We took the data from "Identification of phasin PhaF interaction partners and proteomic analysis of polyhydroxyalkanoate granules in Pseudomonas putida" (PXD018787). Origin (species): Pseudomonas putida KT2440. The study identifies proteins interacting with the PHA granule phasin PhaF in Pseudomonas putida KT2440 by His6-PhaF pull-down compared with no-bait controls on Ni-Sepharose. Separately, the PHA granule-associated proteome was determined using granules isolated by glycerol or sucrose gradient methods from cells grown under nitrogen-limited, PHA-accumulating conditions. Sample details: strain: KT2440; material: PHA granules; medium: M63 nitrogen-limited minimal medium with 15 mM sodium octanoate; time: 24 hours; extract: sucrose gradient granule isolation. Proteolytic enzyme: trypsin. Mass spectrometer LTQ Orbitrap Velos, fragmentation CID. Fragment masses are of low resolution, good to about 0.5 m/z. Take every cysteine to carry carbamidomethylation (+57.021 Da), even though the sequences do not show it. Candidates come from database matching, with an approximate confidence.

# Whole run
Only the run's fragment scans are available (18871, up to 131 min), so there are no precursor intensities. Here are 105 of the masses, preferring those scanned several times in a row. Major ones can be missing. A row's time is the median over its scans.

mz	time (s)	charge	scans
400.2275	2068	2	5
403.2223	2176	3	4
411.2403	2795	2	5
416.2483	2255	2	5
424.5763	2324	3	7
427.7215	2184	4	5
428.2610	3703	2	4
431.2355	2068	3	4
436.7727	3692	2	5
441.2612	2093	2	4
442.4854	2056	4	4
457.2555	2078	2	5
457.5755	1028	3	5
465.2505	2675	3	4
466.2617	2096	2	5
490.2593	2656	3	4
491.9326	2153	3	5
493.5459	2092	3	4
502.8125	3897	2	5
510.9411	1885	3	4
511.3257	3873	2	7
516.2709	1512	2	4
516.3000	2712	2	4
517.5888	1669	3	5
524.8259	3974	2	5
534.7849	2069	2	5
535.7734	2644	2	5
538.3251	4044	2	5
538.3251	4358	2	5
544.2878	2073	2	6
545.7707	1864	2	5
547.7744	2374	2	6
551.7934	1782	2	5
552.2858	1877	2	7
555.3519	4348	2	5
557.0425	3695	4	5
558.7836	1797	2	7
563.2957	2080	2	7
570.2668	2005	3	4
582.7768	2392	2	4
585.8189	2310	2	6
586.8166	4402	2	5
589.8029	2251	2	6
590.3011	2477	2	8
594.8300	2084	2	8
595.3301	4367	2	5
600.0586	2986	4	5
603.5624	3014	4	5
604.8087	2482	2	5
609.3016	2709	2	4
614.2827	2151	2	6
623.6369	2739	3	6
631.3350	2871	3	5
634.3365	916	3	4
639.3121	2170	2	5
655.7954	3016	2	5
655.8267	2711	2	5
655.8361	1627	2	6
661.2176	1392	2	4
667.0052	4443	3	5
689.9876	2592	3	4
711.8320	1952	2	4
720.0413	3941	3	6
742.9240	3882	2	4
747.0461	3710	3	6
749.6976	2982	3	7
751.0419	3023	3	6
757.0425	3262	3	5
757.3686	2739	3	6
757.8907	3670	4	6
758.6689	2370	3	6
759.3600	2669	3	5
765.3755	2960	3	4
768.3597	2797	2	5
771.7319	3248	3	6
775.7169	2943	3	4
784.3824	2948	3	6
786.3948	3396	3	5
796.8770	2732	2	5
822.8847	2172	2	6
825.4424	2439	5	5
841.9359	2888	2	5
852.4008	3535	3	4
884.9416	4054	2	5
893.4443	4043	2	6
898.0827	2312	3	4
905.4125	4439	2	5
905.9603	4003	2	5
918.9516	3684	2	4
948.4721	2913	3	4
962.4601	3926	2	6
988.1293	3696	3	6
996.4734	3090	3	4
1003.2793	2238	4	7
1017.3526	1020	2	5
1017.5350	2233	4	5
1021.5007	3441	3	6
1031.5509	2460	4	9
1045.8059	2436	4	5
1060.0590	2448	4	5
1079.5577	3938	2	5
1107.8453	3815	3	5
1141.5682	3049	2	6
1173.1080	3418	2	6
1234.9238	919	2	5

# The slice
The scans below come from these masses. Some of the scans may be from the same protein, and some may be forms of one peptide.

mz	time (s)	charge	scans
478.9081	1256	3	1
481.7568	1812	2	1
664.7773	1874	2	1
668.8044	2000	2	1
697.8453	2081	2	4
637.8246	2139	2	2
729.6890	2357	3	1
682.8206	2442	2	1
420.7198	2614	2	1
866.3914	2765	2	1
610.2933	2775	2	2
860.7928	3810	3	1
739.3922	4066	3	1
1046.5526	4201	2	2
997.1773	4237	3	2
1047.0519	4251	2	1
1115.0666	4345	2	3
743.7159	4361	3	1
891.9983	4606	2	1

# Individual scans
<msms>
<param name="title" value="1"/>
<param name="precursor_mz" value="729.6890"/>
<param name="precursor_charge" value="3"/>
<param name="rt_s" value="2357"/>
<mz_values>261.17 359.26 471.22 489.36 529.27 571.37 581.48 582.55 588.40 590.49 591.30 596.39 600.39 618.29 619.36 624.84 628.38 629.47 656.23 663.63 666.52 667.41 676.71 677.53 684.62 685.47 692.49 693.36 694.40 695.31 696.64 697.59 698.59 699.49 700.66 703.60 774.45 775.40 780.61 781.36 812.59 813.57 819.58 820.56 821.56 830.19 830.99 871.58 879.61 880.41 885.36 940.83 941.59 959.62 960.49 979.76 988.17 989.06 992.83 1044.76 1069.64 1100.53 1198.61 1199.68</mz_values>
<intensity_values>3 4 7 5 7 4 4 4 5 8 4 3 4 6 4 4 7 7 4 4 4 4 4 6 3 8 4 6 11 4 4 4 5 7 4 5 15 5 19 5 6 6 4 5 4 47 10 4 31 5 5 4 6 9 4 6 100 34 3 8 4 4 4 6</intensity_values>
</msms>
Sequences that fit:
  VLGCVVLDKGDEQGPESAEGK (prob. 0.99)
From: Sugar transferase (PP_3142, Q88I59)
Ions assigned: 774.45 is y8; 666.52 is y13++; 780.61 is y15++ +LD; 830.19 is y16++ +V; 879.61 is y17++ +V; 959.62 is y18++ +C; 988.17 is y19++ +G; 1044.76 is y20++ +L; 529.27 is b5; 628.38 is b6 +V; 775.40 is y8 iso1

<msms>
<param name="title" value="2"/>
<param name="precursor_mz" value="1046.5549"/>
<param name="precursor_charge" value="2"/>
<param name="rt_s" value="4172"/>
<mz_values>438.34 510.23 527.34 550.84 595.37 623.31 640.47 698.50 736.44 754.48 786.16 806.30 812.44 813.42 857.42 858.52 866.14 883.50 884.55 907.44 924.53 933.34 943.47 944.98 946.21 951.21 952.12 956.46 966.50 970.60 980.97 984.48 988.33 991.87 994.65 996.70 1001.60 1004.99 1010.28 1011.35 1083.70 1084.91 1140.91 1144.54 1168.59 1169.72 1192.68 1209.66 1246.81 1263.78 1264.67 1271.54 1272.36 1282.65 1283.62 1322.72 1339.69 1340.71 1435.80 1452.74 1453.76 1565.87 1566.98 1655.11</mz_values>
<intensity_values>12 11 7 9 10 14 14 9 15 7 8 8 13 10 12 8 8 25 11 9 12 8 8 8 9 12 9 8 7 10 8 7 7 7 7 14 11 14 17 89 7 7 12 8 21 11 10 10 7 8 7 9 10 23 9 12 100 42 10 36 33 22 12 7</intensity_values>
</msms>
Sequences that fit:
  LDNALIIGNGDLANFLYQK (prob. 0.99)
From: Sugar transferase (PP_3142, Q88I59)
Ions assigned: 438.34 is y3 +YQK; 698.50 is y5 +FL; 812.44 is y6 +N; 883.50 is y7 +A; 996.70 is y8 +L; 1168.59 is y10 +GD; 1282.65 is y11 +N; 1339.69 is y12 +G; 1452.74 is y13 +I; 1565.87 is y14 +I; 527.34 is b5; 640.47 is b6 +I; 924.53 is b9 +IGN; 1209.66 is b12 +GDL; 980.97 is y18-H2O++; 510.23 is b5-NH3; 623.31 is b6-NH3; 736.44 is b7-NH3; 907.44 is b9-NH3; 1192.68 is b12-NH3; 1263.78 is b13-NH3; 884.55 is y7 iso1; 1169.72 is y10 iso1; 1283.62 is y11 iso1; 1340.71 is y12 iso1; 1453.76 is y13 iso1; 1566.98 is y14 iso1

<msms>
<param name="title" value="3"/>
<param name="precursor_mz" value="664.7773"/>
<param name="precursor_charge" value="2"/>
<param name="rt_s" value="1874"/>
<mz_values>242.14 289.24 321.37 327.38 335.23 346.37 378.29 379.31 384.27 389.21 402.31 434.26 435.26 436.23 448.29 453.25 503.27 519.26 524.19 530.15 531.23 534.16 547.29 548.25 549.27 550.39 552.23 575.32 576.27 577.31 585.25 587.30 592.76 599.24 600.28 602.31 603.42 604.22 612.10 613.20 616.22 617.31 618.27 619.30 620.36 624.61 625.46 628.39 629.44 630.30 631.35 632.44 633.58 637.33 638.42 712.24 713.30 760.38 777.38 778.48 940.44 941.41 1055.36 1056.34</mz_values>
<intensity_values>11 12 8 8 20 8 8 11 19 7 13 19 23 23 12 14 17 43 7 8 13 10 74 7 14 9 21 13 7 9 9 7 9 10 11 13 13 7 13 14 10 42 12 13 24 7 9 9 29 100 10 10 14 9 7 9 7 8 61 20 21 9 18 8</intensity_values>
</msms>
Sequences that fit:
  SGEDYCNTLNR (prob. 0.99)
From: Glycosyltransferase (PP_4940, Q88D87)
Ions assigned: 289.24 is y2 +NR; 402.31 is y3 +L; 503.27 is y4 +T; 617.31 is y5 +N; 777.38 is y6 +C; 940.44 is y7 +Y; 1055.36 is y8 +D; 592.76 is y9++ +E; 552.23 is b5; 712.24 is b6 +C; 384.27 is y3-H2O; 600.28 is y5-NH3; 760.38 is y6-NH3; 519.26 is y8-H2O++; 534.16 is b5-H2O; 524.19 is a5; 618.27 is y5 iso1; 778.48 is y6 iso1; 941.41 is y7 iso1; 1056.34 is y8 iso1

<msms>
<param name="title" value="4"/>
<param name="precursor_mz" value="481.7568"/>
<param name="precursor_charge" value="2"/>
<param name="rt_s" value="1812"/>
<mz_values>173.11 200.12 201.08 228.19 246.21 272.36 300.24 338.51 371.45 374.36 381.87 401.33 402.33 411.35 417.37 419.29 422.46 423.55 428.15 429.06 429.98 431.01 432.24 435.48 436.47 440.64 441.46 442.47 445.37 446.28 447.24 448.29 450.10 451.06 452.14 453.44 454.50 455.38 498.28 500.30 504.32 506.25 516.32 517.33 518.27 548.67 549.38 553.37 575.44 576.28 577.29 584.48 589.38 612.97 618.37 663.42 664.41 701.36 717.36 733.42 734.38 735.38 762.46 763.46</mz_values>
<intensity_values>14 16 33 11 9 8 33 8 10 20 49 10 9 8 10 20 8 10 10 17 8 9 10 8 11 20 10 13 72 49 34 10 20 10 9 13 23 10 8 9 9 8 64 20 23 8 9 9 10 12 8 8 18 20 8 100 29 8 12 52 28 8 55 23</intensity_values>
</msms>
Sequences that fit:
  AEVFAAQAR (prob. 0.90)
From: HlyD family secretion protein (PP_5175, Q88CK5)
Ions assigned: 246.21 is y2 +AR; 374.36 is y3 +Q; 445.37 is y4 +A; 516.32 is y5 +A; 663.42 is y6 +F; 762.46 is y7 +V; 381.87 is y7++; 201.08 is b2 +AE; 300.24 is b3 +V; 518.27 is b5 +FA; 589.38 is b6 +A; 717.36 is b7 +Q; 228.19 is y2-H2O; 498.28 is y5-H2O; 500.30 is b5-H2O; 173.11 is a2; 517.33 is y5 iso1; 664.41 is y6 iso1; 763.46 is y7 iso1

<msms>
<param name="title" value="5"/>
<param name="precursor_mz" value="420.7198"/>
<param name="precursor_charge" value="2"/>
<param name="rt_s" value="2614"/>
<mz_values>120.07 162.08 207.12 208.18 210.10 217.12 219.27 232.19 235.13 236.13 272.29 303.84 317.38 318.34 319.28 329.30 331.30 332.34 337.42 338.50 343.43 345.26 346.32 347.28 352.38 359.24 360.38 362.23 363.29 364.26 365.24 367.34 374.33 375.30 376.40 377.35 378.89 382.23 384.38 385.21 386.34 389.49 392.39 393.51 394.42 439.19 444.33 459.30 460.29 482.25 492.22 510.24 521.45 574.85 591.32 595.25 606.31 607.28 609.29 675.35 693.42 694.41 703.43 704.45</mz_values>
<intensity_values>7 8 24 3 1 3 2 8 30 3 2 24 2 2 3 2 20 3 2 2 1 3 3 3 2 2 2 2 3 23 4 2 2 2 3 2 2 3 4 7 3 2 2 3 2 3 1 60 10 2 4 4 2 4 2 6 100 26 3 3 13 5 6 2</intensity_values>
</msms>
Sequences that fit:
  FSFGAVGR (prob. 0.99)
From: Glycosyltransferase (PP_4940, Q88D87)
Ions assigned: 232.19 is y2 +GR; 331.30 is y3 +V; 459.30 is y5 +GA; 606.31 is y6 +F; 303.84 is y6++; 693.42 is y7 +S; 235.13 is b2 +FS; 382.23 is b3 +F; 439.19 is b4 +G; 510.24 is b5 +A; 609.29 is b6 +V; 385.21 is y4-NH3; 675.35 is y7-H2O; 217.12 is b2-H2O; 364.26 is b3-H2O; 492.22 is b5-H2O; 207.12 is a2; 365.24 is b3-H2O iso1; 460.29 is y5 iso1; 607.28 is y6 iso1; 694.41 is y7 iso1

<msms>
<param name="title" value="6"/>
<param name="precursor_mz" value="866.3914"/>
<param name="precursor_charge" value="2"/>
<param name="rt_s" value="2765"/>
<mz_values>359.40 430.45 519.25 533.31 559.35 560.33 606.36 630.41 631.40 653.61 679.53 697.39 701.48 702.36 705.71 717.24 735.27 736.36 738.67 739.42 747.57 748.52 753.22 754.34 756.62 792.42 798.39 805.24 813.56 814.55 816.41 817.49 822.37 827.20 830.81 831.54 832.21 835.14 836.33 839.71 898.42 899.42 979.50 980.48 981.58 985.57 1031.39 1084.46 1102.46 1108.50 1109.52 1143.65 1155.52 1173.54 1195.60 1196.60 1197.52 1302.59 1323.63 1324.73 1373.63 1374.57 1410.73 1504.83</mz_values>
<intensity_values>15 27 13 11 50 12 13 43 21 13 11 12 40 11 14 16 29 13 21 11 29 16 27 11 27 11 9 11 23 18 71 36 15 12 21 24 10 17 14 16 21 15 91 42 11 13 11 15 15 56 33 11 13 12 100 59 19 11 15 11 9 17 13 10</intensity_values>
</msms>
Sequences that fit:
  GYTSQSEYDAAEAALR (prob. 0.99)
From: HlyD family secretion protein (PP_5175, Q88CK5)
Ions assigned: 359.40 is y3 +ALR; 430.45 is y4 +A; 559.35 is y5 +E; 630.41 is y6 +A; 701.48 is y7 +A; 816.41 is y8 +D; 979.50 is y9 +Y; 1108.50 is y10 +E; 1195.60 is y11 +S; 1323.63 is y12 +Q; 1410.73 is y13 +S; 756.62 is y14++ +T; 753.22 is b7; 1031.39 is b9 +YD; 1102.46 is b10 +A; 1173.54 is b11 +A; 1302.59 is b12 +E; 1373.63 is b13 +A; 798.39 is y8-H2O; 519.25 is b5-H2O; 606.36 is b6-H2O; 735.27 is b7-H2O; 898.42 is b8-H2O; 1084.46 is b10-H2O; 1155.52 is b11-H2O; 560.33 is y5 iso1; 631.40 is y6 iso1; 702.36 is y7 iso1; 754.34 is b7 iso1; 817.49 is y8 iso1; 899.42 is b8-H2O iso1; 980.48 is y9 iso1; 1109.52 is y10 iso1; 1196.60 is y11 iso1; 1324.73 is y12 iso1

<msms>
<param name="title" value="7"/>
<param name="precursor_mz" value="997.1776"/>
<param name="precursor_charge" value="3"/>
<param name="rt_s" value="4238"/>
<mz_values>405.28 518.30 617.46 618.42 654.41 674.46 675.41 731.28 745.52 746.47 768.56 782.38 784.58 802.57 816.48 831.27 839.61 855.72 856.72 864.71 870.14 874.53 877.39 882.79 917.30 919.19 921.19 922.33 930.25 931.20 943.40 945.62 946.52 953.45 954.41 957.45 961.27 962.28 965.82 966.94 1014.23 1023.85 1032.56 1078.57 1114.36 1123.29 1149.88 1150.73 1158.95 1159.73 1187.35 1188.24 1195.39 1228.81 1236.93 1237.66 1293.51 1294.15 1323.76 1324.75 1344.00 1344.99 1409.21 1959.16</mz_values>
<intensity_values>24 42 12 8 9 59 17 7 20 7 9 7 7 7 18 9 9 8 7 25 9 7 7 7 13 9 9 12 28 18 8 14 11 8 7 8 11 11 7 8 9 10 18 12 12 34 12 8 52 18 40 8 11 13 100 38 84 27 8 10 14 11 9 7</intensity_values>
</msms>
Sequences that fit:
  AAQAQLANANEQLSYTALVSEAAGVITER (prob. 0.99)
From: HlyD family secretion protein (PP_5175, Q88CK5)
Ions assigned: 405.28 is y3 +TER; 518.30 is y4 +I; 617.46 is y5 +V; 674.46 is y6 +G; 745.52 is y7 +A; 816.48 is y8 +A; 945.62 is y9 +E; 1032.56 is y10 +S; 1324.75 is y25++; 654.41 is b7; 768.56 is b8 +N; 839.61 is b9 +A; 953.45 is b10 +N; 1323.76 is b13 +EQL; 930.25 is b18++; 1123.29 is b22++; 1158.95 is b23++ +A; 1187.35 is b24++ +G; 1236.93 is b25++ +V; 1293.51 is b26++ +I; 1344.00 is b27++ +T; 1195.39 is y23-H2O++; 864.71 is b17-H2O++; 921.19 is b18-H2O++; 1014.23 is b20-H2O++; 1078.57 is b21-H2O++; 1114.36 is b22-H2O++; 1149.88 is b23-H2O++; 675.41 is y6 iso1; 746.47 is y7 iso1; 946.52 is y9 iso1

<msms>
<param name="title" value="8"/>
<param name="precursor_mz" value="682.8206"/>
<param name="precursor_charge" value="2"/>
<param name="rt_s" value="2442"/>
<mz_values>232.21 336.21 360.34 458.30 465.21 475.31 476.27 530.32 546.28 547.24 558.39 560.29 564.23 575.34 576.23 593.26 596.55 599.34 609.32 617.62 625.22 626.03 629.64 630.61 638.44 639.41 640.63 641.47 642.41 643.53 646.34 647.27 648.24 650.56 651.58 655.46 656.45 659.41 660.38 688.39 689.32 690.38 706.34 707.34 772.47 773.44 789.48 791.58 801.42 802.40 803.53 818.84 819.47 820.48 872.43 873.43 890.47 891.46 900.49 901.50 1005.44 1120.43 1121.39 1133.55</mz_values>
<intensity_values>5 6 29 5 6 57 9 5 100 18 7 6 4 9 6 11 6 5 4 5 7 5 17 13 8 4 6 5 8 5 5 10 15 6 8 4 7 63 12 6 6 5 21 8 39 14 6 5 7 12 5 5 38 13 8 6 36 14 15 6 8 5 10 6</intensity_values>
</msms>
Sequences that fit:
  GYDEQLLADQGR (prob. 0.99)
From: Glycosyltransferase (PP_4940, Q88D87)
Ions assigned: 232.21 is y2 +GR; 360.34 is y3 +Q; 475.31 is y4 +D; 546.28 is y5 +A; 659.41 is y6 +L; 772.47 is y7 +L; 900.49 is y8 +Q; 336.21 is b3 +GYD; 465.21 is b4 +E; 593.26 is b5 +Q; 706.34 is b6 +L; 819.47 is b7 +L; 890.47 is b8 +A; 1005.44 is b9 +D; 1133.55 is b10 +Q; 458.30 is y4-NH3; 642.41 is y6-NH3; 575.34 is b5-H2O; 688.39 is b6-H2O; 801.42 is b7-H2O; 802.40 is b7-NH3; 872.43 is b8-H2O; 476.27 is y4 iso1; 547.24 is y5 iso1; 660.38 is y6 iso1; 707.34 is b6 iso1; 773.44 is y7 iso1; 803.53 is b7-NH3 iso1; 820.48 is b7 iso1; 891.46 is b8 iso1; 901.50 is y8 iso1

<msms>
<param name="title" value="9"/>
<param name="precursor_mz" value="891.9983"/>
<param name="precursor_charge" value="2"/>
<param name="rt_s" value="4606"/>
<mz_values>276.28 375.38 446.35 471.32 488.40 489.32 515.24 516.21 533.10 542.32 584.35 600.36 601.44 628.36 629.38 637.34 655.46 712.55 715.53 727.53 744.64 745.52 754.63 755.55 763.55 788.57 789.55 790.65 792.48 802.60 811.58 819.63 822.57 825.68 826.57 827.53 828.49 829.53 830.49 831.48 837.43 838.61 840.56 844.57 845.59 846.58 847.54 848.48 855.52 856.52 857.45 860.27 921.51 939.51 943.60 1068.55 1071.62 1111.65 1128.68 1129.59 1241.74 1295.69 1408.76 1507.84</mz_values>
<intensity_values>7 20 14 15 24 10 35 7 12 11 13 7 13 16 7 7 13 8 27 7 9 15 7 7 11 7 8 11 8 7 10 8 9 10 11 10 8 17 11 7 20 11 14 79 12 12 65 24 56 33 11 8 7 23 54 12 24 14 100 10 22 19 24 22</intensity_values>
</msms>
Sequences that fit:
  ALLDELGQVENLLVTR (prob. 0.99)
From: Glycosyltransferase (PP_4940, Q88D87)
Ions assigned: 276.28 is y2 +TR; 375.38 is y3 +V; 488.40 is y4 +L; 601.44 is y5 +L; 715.53 is y6 +N; 844.57 is y7 +E; 943.60 is y8 +V; 1071.62 is y9 +Q; 1128.68 is y10 +G; 1241.74 is y11 +L; 542.32 is b5; 655.46 is b6 +L; 712.55 is b7 +G; 840.56 is b8 +Q; 939.51 is b9 +V; 1068.55 is b10 +E; 1295.69 is b12 +NL; 1408.76 is b13 +L; 1507.84 is b14 +V; 471.32 is y4-NH3; 584.35 is y5-NH3; 826.57 is y7-H2O; 1111.65 is y10-NH3; 847.54 is y15-H2O++; 637.34 is b6-H2O; 822.57 is b8-H2O; 921.51 is b9-H2O; 489.32 is y4 iso1; 845.59 is y7 iso1; 1129.59 is y10 iso1

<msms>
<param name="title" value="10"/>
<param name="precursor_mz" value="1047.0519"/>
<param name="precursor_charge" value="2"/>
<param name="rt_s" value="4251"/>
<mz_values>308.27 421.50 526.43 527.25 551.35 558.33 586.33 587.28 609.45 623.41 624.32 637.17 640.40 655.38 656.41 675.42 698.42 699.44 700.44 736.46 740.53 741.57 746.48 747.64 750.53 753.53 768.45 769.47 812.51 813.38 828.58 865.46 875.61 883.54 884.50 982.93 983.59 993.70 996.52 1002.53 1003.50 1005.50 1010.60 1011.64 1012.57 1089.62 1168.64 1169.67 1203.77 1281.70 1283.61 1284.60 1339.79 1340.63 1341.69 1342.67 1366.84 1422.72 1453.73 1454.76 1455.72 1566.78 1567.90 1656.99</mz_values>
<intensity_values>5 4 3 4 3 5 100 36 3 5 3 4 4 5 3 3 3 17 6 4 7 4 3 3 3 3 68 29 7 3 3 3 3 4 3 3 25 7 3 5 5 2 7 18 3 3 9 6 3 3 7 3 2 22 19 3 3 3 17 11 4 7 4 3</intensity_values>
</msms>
Against scan 2, the neutral mass is about 0.99 Da heavier. Recurring here: scan 2's b5, b6, y5, y6, y7, y8 and y10.
Sequences that fit:
  LDNALIIGN[Deamidated]GDLANFLYQK (prob. 0.85)
From: Sugar transferase (PP_3142, Q88I59)
Ions assigned: 551.35 is y4; 698.42 is y5 +F; 812.51 is y6 +N; 883.54 is y7 +A; 996.52 is y8 +L; 1168.64 is y10 +GD; 1283.61 is y11 +N[Deamidated]; 1340.63 is y12 +G; 1453.73 is y13 +I; 1566.78 is y14 +I; 527.25 is b5; 640.40 is b6 +I; 753.53 is b7 +I; 1281.70 is b13; 865.46 is y7-H2O; 623.41 is b6-NH3; 736.46 is b7-NH3; 813.38 is y6 iso1; 1169.67 is y10 iso1; 1284.60 is y11 iso1; 1341.69 is y12 iso1; 1454.76 is y13 iso1; 1567.90 is y14 iso1

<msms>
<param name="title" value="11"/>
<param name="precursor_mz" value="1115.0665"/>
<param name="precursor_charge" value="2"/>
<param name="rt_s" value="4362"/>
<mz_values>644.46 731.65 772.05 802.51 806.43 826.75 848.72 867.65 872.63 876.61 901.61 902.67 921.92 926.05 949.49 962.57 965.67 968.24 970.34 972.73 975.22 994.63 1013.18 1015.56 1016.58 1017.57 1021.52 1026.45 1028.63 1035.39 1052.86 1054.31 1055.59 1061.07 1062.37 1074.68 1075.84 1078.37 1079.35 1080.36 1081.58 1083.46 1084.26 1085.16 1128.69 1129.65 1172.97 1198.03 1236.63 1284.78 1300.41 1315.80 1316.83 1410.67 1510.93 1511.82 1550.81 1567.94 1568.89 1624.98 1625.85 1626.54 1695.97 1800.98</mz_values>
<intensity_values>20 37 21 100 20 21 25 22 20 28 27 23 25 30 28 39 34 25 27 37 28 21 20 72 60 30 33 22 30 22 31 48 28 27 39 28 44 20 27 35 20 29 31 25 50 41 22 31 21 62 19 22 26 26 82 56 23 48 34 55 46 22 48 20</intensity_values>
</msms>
Sequences that fit:
  FDLGTAGGPEGVLNVADQLIDK (prob. 0.90)
From: Thiol:disulfide interchange protein (dsbA, Q88RK2)
Ions assigned: 731.65 is y6; 802.51 is y7 +A; 901.61 is y8 +V; 1015.56 is y9 +N; 1128.69 is y10 +L; 1284.78 is y12 +GV; 1510.93 is y14 +PE; 1567.94 is y15 +G; 1624.98 is y16 +G; 1695.97 is y17 +A; 848.72 is y17++; 975.22 is y20-H2O++; 644.46 is b7-H2O; 1410.67 is b15-NH3; 1129.65 is y10 iso1; 1511.82 is y14 iso1; 1568.89 is y15 iso1; 1625.85 is y16 iso1

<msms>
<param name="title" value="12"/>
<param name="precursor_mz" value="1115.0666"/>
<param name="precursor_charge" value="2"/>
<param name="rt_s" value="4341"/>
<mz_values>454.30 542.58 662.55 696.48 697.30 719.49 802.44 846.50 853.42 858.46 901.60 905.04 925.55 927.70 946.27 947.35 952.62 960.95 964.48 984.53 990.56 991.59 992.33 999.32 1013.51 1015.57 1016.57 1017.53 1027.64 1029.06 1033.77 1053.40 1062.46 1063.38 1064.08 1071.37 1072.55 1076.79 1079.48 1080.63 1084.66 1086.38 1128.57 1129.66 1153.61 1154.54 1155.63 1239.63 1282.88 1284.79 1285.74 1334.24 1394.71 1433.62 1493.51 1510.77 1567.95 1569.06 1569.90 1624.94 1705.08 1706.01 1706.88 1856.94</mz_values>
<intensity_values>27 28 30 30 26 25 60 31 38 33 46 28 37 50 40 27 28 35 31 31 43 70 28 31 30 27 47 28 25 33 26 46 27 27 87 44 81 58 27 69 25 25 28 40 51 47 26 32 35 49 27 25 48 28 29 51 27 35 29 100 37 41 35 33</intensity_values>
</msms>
Same precursor as scan 11 and at about the same time. The peaks in common include that scan's y7, y8, y9, y10, y12, y14, y15 and y16.
Sequences that fit:
  FDLGTAGGPEGVLNVADQLIDK (prob. 0.90)
From: Thiol:disulfide interchange protein (dsbA, Q88RK2)
Ions assigned: 802.44 is y7; 901.60 is y8 +V; 1015.57 is y9 +N; 1128.57 is y10 +L; 1284.79 is y12 +GV; 1510.77 is y14 +PE; 1567.95 is y15 +G; 1624.94 is y16 +G; 927.70 is y19++ +GTA; 662.55 is b7; 719.49 is b8 +G; 1285.74 is y12 iso1

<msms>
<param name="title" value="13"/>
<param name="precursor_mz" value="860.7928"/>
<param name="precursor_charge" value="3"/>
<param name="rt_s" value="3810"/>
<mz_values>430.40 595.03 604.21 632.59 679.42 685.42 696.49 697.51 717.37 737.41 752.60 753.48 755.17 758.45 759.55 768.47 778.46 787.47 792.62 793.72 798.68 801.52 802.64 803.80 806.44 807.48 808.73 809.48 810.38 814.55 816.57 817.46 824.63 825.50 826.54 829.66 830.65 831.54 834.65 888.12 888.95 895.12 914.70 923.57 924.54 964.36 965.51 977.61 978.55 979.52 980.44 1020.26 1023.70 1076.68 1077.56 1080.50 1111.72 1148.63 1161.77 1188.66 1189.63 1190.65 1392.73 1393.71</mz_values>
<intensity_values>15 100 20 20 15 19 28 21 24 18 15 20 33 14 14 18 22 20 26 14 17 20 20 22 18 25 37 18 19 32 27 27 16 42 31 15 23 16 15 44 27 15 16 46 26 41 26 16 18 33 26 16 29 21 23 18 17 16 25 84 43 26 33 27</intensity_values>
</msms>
Sequences that fit:
  VLHSELVGEIADEPNYEAALAVLK (prob. 0.90)
From: Thiol peroxidase (tpx, Q88GY0)
Ions assigned: 430.40 is y4; 685.42 is y7 +AAL; 814.55 is y8 +E; 977.61 is y9 +Y; 1188.66 is y11 +PN; 595.03 is y11++; 717.37 is y13++ +DE; 752.60 is y14++ +A; 808.73 is y15++ +I; 679.42 is b6; 778.46 is b7 +V; 964.36 is b9 +GE; 1077.56 is b10 +I; 1148.63 is b11 +A; 632.59 is b12++ +D; 1392.73 is b13 +E; 1111.72 is b21++; 965.51 is b9 iso1; 1189.63 is y11 iso1; 1393.71 is b13 iso1

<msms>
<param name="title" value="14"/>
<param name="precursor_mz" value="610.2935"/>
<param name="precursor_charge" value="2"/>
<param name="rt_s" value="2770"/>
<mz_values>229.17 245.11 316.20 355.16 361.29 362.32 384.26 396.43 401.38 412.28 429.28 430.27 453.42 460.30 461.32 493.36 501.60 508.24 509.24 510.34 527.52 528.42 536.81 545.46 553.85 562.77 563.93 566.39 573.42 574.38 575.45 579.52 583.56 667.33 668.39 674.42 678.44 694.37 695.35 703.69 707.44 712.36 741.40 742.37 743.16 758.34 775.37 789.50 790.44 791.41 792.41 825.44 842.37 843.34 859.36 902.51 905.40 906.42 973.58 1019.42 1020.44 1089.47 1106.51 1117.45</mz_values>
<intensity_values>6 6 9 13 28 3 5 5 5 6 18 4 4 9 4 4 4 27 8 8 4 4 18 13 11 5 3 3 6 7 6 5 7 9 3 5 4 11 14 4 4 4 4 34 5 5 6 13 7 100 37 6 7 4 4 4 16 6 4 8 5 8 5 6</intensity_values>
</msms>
Sequences that fit:
  ISNNPWFGER (prob. 0.99)
From: Sugar transferase (PP_3142, Q88I59)
Ions assigned: 361.29 is y3 +GER; 508.24 is y4 +F; 694.37 is y5 +W; 791.41 is y6 +P; 905.40 is y7 +N; 1019.42 is y8 +N; 1106.51 is y9 +S; 553.85 is y9++; 429.28 is b4; 712.36 is b6 +PW; 859.36 is b7 +F; 1089.47 is y9-NH3; 412.28 is b4-NH3; 695.35 is b6-NH3; 842.37 is b7-NH3; 362.32 is y3 iso1; 430.27 is b4 iso1; 792.41 is y6 iso1; 843.34 is b7-NH3 iso1; 906.42 is y7 iso1; 1020.44 is y8 iso1

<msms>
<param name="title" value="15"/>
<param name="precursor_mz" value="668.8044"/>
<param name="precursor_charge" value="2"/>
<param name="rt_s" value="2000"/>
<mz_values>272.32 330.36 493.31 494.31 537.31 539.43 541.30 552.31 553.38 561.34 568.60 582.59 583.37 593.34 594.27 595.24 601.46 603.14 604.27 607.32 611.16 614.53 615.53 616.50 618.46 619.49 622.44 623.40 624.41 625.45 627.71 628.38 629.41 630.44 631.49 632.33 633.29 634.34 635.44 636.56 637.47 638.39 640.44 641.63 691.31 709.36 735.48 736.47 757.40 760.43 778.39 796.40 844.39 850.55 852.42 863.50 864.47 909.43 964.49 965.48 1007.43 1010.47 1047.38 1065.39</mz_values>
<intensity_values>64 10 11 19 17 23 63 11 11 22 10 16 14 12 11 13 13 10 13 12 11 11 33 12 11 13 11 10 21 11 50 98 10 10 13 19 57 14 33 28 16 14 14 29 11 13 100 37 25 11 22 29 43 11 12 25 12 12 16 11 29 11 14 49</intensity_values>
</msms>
Sequences that fit:
  SLEYSESPGDPR (prob. 0.99)
From: ATPase AAA-type core domain-containing protein (PP_0640, Q88Q58)
Ions assigned: 272.32 is y2 +PR; 541.30 is y5 +PGD; 628.38 is y6 +S; 757.40 is y7 +E; 844.39 is y8 +S; 1007.43 is y9 +Y; 493.31 is b4; 709.36 is b6 +SE; 796.40 is b7 +S; 1065.39 is b10 +PGD; 691.31 is b6-H2O; 778.39 is b7-H2O; 1047.38 is b10-H2O; 552.31 is a5; 629.41 is y6 iso1

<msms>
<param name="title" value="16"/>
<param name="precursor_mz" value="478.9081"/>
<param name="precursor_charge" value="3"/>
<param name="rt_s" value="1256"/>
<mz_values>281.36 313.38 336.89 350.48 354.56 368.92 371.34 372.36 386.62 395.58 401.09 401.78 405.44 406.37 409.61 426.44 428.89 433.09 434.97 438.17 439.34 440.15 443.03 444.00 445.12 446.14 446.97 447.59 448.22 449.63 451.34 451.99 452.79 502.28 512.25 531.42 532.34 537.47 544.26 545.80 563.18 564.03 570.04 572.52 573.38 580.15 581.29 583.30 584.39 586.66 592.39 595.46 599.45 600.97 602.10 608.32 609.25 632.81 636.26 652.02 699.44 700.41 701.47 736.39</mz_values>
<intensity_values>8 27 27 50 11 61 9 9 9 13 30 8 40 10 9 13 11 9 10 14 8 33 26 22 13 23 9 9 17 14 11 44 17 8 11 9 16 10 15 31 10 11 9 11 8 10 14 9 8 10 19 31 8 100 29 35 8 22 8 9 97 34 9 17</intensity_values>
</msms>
Sequences that fit:
  SM[Oxidation]HVHQPEAGVVK (prob. 0.98)
From: Sugar transferase (PP_3142, Q88I59)
Ions assigned: 699.44 is y7; 350.48 is y7++; 532.34 is y10++ +VHQ; 600.97 is y11++ +H; 608.32 is b5; 736.39 is b6 +Q; 368.92 is b6++; 545.80 is b10++; 595.46 is b11++ +V; 609.25 is b5 iso1; 700.41 is y7 iso1

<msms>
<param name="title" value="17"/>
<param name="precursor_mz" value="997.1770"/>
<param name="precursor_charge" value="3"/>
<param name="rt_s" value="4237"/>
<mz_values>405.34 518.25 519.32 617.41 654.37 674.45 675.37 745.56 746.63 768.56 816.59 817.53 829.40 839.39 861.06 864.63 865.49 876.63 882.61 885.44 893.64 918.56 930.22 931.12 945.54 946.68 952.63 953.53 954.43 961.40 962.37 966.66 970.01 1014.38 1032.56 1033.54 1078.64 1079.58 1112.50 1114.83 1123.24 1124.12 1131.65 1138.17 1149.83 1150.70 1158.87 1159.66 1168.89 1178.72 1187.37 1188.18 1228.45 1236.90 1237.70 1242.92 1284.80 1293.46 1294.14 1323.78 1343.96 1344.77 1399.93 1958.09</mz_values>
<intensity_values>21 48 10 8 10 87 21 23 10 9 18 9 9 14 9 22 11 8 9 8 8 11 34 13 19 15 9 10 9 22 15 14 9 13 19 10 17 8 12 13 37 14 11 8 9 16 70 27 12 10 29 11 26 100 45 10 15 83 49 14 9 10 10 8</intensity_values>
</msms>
Same precursor as scan 7 and at about the same time. Recurring here: scan 7's y3, y4, y5, y6, y7, y8, y9 and y10.
Sequences that fit:
  AAQAQLANANEQLSYTALVSEAAGVITER (prob. 0.99)
From: HlyD family secretion protein (PP_5175, Q88CK5)
Ions assigned: 405.34 is y3 +TER; 518.25 is y4 +I; 617.41 is y5 +V; 674.45 is y6 +G; 745.56 is y7 +A; 816.59 is y8 +A; 945.54 is y9 +E; 1032.56 is y10 +S; 1131.65 is y11 +V; 1168.89 is y22++; 654.37 is b7; 768.56 is b8 +N; 839.39 is b9 +A; 953.53 is b10 +N; 1323.78 is b13 +EQL; 930.22 is b18++; 1958.09 is b19 +V; 1123.24 is b22++ +SEA; 1158.87 is b23++ +A; 1187.37 is b24++ +G; 1236.90 is b25++ +V; 1293.46 is b26++ +I; 1343.96 is b27++ +T; 864.63 is b17-H2O++; 1078.64 is b21-H2O++; 1149.83 is b23-H2O++; 519.32 is y4 iso1; 675.37 is y6 iso1; 746.63 is y7 iso1; 817.53 is y8 iso1; 1033.54 is y10 iso1

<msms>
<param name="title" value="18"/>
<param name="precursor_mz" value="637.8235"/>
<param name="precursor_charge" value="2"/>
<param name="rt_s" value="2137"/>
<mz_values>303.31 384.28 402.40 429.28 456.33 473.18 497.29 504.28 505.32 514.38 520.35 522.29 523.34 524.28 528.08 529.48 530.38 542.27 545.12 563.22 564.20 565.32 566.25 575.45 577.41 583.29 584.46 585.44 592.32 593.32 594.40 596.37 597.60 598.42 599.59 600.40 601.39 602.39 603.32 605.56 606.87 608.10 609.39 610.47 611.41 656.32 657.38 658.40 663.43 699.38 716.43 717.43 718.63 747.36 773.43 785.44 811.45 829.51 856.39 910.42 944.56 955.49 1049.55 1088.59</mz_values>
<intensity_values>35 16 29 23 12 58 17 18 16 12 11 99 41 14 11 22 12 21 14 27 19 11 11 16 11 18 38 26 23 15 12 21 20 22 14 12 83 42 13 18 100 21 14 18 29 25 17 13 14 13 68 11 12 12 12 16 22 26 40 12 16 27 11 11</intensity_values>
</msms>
Sequences that fit: unidentified

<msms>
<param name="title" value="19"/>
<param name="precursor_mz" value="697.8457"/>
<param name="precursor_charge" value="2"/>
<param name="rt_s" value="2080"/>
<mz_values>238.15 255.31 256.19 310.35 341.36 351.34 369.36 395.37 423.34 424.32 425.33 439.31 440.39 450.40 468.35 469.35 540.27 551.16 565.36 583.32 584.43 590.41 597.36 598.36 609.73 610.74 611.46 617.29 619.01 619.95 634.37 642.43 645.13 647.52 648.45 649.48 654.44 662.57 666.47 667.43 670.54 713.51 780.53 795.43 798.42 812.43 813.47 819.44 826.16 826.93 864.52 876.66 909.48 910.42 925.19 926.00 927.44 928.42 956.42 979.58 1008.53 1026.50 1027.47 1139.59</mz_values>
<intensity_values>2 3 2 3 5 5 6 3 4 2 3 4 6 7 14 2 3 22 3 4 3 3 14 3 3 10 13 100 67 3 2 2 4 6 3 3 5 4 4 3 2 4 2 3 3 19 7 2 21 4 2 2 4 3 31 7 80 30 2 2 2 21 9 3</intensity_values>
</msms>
Sequences that fit:
  TGPLVDQSGTYTR (prob. 0.99)
From: Cytochrome C (PP_1659, Q88MB5)
Ions assigned: 439.31 is y3 +YTR; 540.27 is y4 +T; 597.36 is y5 +G; 812.43 is y7 +QS; 927.44 is y8 +D; 1026.50 is y9 +V; 1139.59 is y10 +L; 619.01 is y11++ +P; 256.19 is b3 +TGP; 369.36 is b4 +L; 468.35 is b5 +V; 583.32 is b6 +D; 798.42 is b8 +QS; 956.42 is b10 +GT; 795.43 is y7-NH3; 909.48 is y8-H2O; 1008.53 is y9-H2O; 238.15 is b3-H2O; 351.34 is b4-H2O; 450.40 is b5-H2O; 565.36 is b6-H2O; 440.39 is a5; 469.35 is b5 iso1; 598.36 is y5 iso1; 813.47 is y7 iso1; 928.42 is y8 iso1; 1027.47 is y9 iso1

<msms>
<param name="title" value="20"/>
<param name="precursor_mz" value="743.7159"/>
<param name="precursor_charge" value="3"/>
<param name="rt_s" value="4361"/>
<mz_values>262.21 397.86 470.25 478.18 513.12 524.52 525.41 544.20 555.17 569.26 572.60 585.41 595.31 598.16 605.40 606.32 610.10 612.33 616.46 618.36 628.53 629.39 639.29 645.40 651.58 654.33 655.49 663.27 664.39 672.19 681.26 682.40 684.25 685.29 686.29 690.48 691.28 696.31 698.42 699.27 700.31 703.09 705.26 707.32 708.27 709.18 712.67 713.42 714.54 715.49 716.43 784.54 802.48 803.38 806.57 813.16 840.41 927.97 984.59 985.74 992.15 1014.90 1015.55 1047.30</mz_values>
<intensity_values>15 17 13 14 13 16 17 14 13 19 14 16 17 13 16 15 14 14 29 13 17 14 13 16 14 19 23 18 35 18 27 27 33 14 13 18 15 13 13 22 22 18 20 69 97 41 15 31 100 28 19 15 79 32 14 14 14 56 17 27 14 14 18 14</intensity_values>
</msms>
Sequences that fit:
  FDLGTAGGPEGVLNVADQLIDK (prob. 0.90)
From: Thiol:disulfide interchange protein (dsbA, Q88RK2)
Ions assigned: 262.21 is y2 +DK; 616.46 is y5 +QLI; 802.48 is y7 +AD; 1015.55 is y9 +NV; 707.32 is y13++; 813.16 is y16++ +GGP; 605.40 is b6; 714.54 is b15++; 784.54 is y15++ or y7-H2O; 927.97 is b19++ or y19++; 803.38 is y7 iso1

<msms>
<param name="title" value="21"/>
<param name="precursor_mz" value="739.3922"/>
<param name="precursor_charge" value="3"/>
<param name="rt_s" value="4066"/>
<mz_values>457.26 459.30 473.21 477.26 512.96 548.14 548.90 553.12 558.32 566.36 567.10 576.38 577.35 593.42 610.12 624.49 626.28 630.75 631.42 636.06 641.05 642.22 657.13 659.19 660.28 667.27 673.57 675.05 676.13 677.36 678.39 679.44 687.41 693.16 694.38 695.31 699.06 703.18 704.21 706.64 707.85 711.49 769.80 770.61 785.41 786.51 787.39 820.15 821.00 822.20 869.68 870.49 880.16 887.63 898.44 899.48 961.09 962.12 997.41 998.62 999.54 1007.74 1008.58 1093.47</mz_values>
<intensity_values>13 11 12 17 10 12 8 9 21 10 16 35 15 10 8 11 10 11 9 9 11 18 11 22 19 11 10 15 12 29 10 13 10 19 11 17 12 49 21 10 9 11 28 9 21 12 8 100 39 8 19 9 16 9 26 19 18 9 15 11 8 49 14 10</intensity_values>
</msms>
Sequences that fit:
  TVYLVTPLGGSEVINDVYFK at M+2 (prob. 0.98)
From: Sugar transferase (PP_3142, Q88I59)
Ions assigned: 457.26 is y3 +YFK; 785.41 is y6 +NDV; 898.44 is y7 +I; 636.06 is y11++; 820.15 is y15++; 869.68 is y16++ +V; 1007.74 is y18++ +YL; 477.26 is b4; 576.38 is b5 +V; 677.36 is b6 +T; 961.09 is b18++; 558.32 is b5-H2O; 577.35 is b5 iso1; 678.39 is b6 iso1; 786.51 is y6 iso1

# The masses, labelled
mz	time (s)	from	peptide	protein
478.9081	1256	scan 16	SM[Oxidation]HVHQPEAGVVK	Sugar transferase (Q88I59)
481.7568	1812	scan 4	AEVFAAQAR	HlyD family secretion protein (Q88CK5)
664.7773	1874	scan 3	SGEDYCNTLNR	Glycosyltransferase (Q88D87)
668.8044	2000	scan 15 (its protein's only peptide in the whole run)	SLEYSESPGDPR	ATPase AAA-type core domain-containing protein (Q88Q58) (rests on one peptide)
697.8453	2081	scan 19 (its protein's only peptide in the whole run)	TGPLVDQSGTYTR	Cytochrome C (Q88MB5) (rests on one peptide)
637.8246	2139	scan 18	unknown	-
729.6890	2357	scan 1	VLGCVVLDKGDEQGPESAEGK	Sugar transferase (Q88I59)
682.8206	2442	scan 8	GYDEQLLADQGR	Glycosyltransferase (Q88D87)
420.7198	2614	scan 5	FSFGAVGR	Glycosyltransferase (Q88D87)
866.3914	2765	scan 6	GYTSQSEYDAAEAALR	HlyD family secretion protein (Q88CK5)
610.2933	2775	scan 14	ISNNPWFGER	Sugar transferase (Q88I59)
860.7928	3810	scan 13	VLHSELVGEIADEPNYEAALAVLK	tpx
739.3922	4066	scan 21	TVYLVTPLGGSEVINDVYFK at M+2	Sugar transferase (Q88I59)
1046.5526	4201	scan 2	LDNALIIGNGDLANFLYQK	Sugar transferase (Q88I59)
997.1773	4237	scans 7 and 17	AAQAQLANANEQLSYTALVSEAAGVITER	HlyD family secretion protein (Q88CK5)
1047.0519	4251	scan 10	LDNALIIGN[Deamidated]GDLANFLYQK	Sugar transferase (Q88I59)
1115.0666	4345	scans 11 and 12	FDLGTAGGPEGVLNVADQLIDK	dsbA
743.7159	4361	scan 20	FDLGTAGGPEGVLNVADQLIDK	dsbA
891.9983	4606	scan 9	ALLDELGQVENLLVTR	Glycosyltransferase (Q88D87)

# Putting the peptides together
- Scans 1, 2, 10, 14, 16 and 21: 5 peptides of Sugar transferase (PP_3142, Q88I59). These scans cover residues 144-193, 216-235 and 338-350 of its 473 residues.
- Scans 3, 5, 8 and 9: 4 peptides of Glycosyltransferase (PP_4940, Q88D87). These scans cover residues 135-146, 168-183, 186-196 and 283-290 of its 318 residues.
- Scans 4, 6, 7 and 17: 3 peptides of HlyD family secretion protein (PP_5175, Q88CK5). These scans cover residues 103-111, 129-144 and 152-180 of its 362 residues.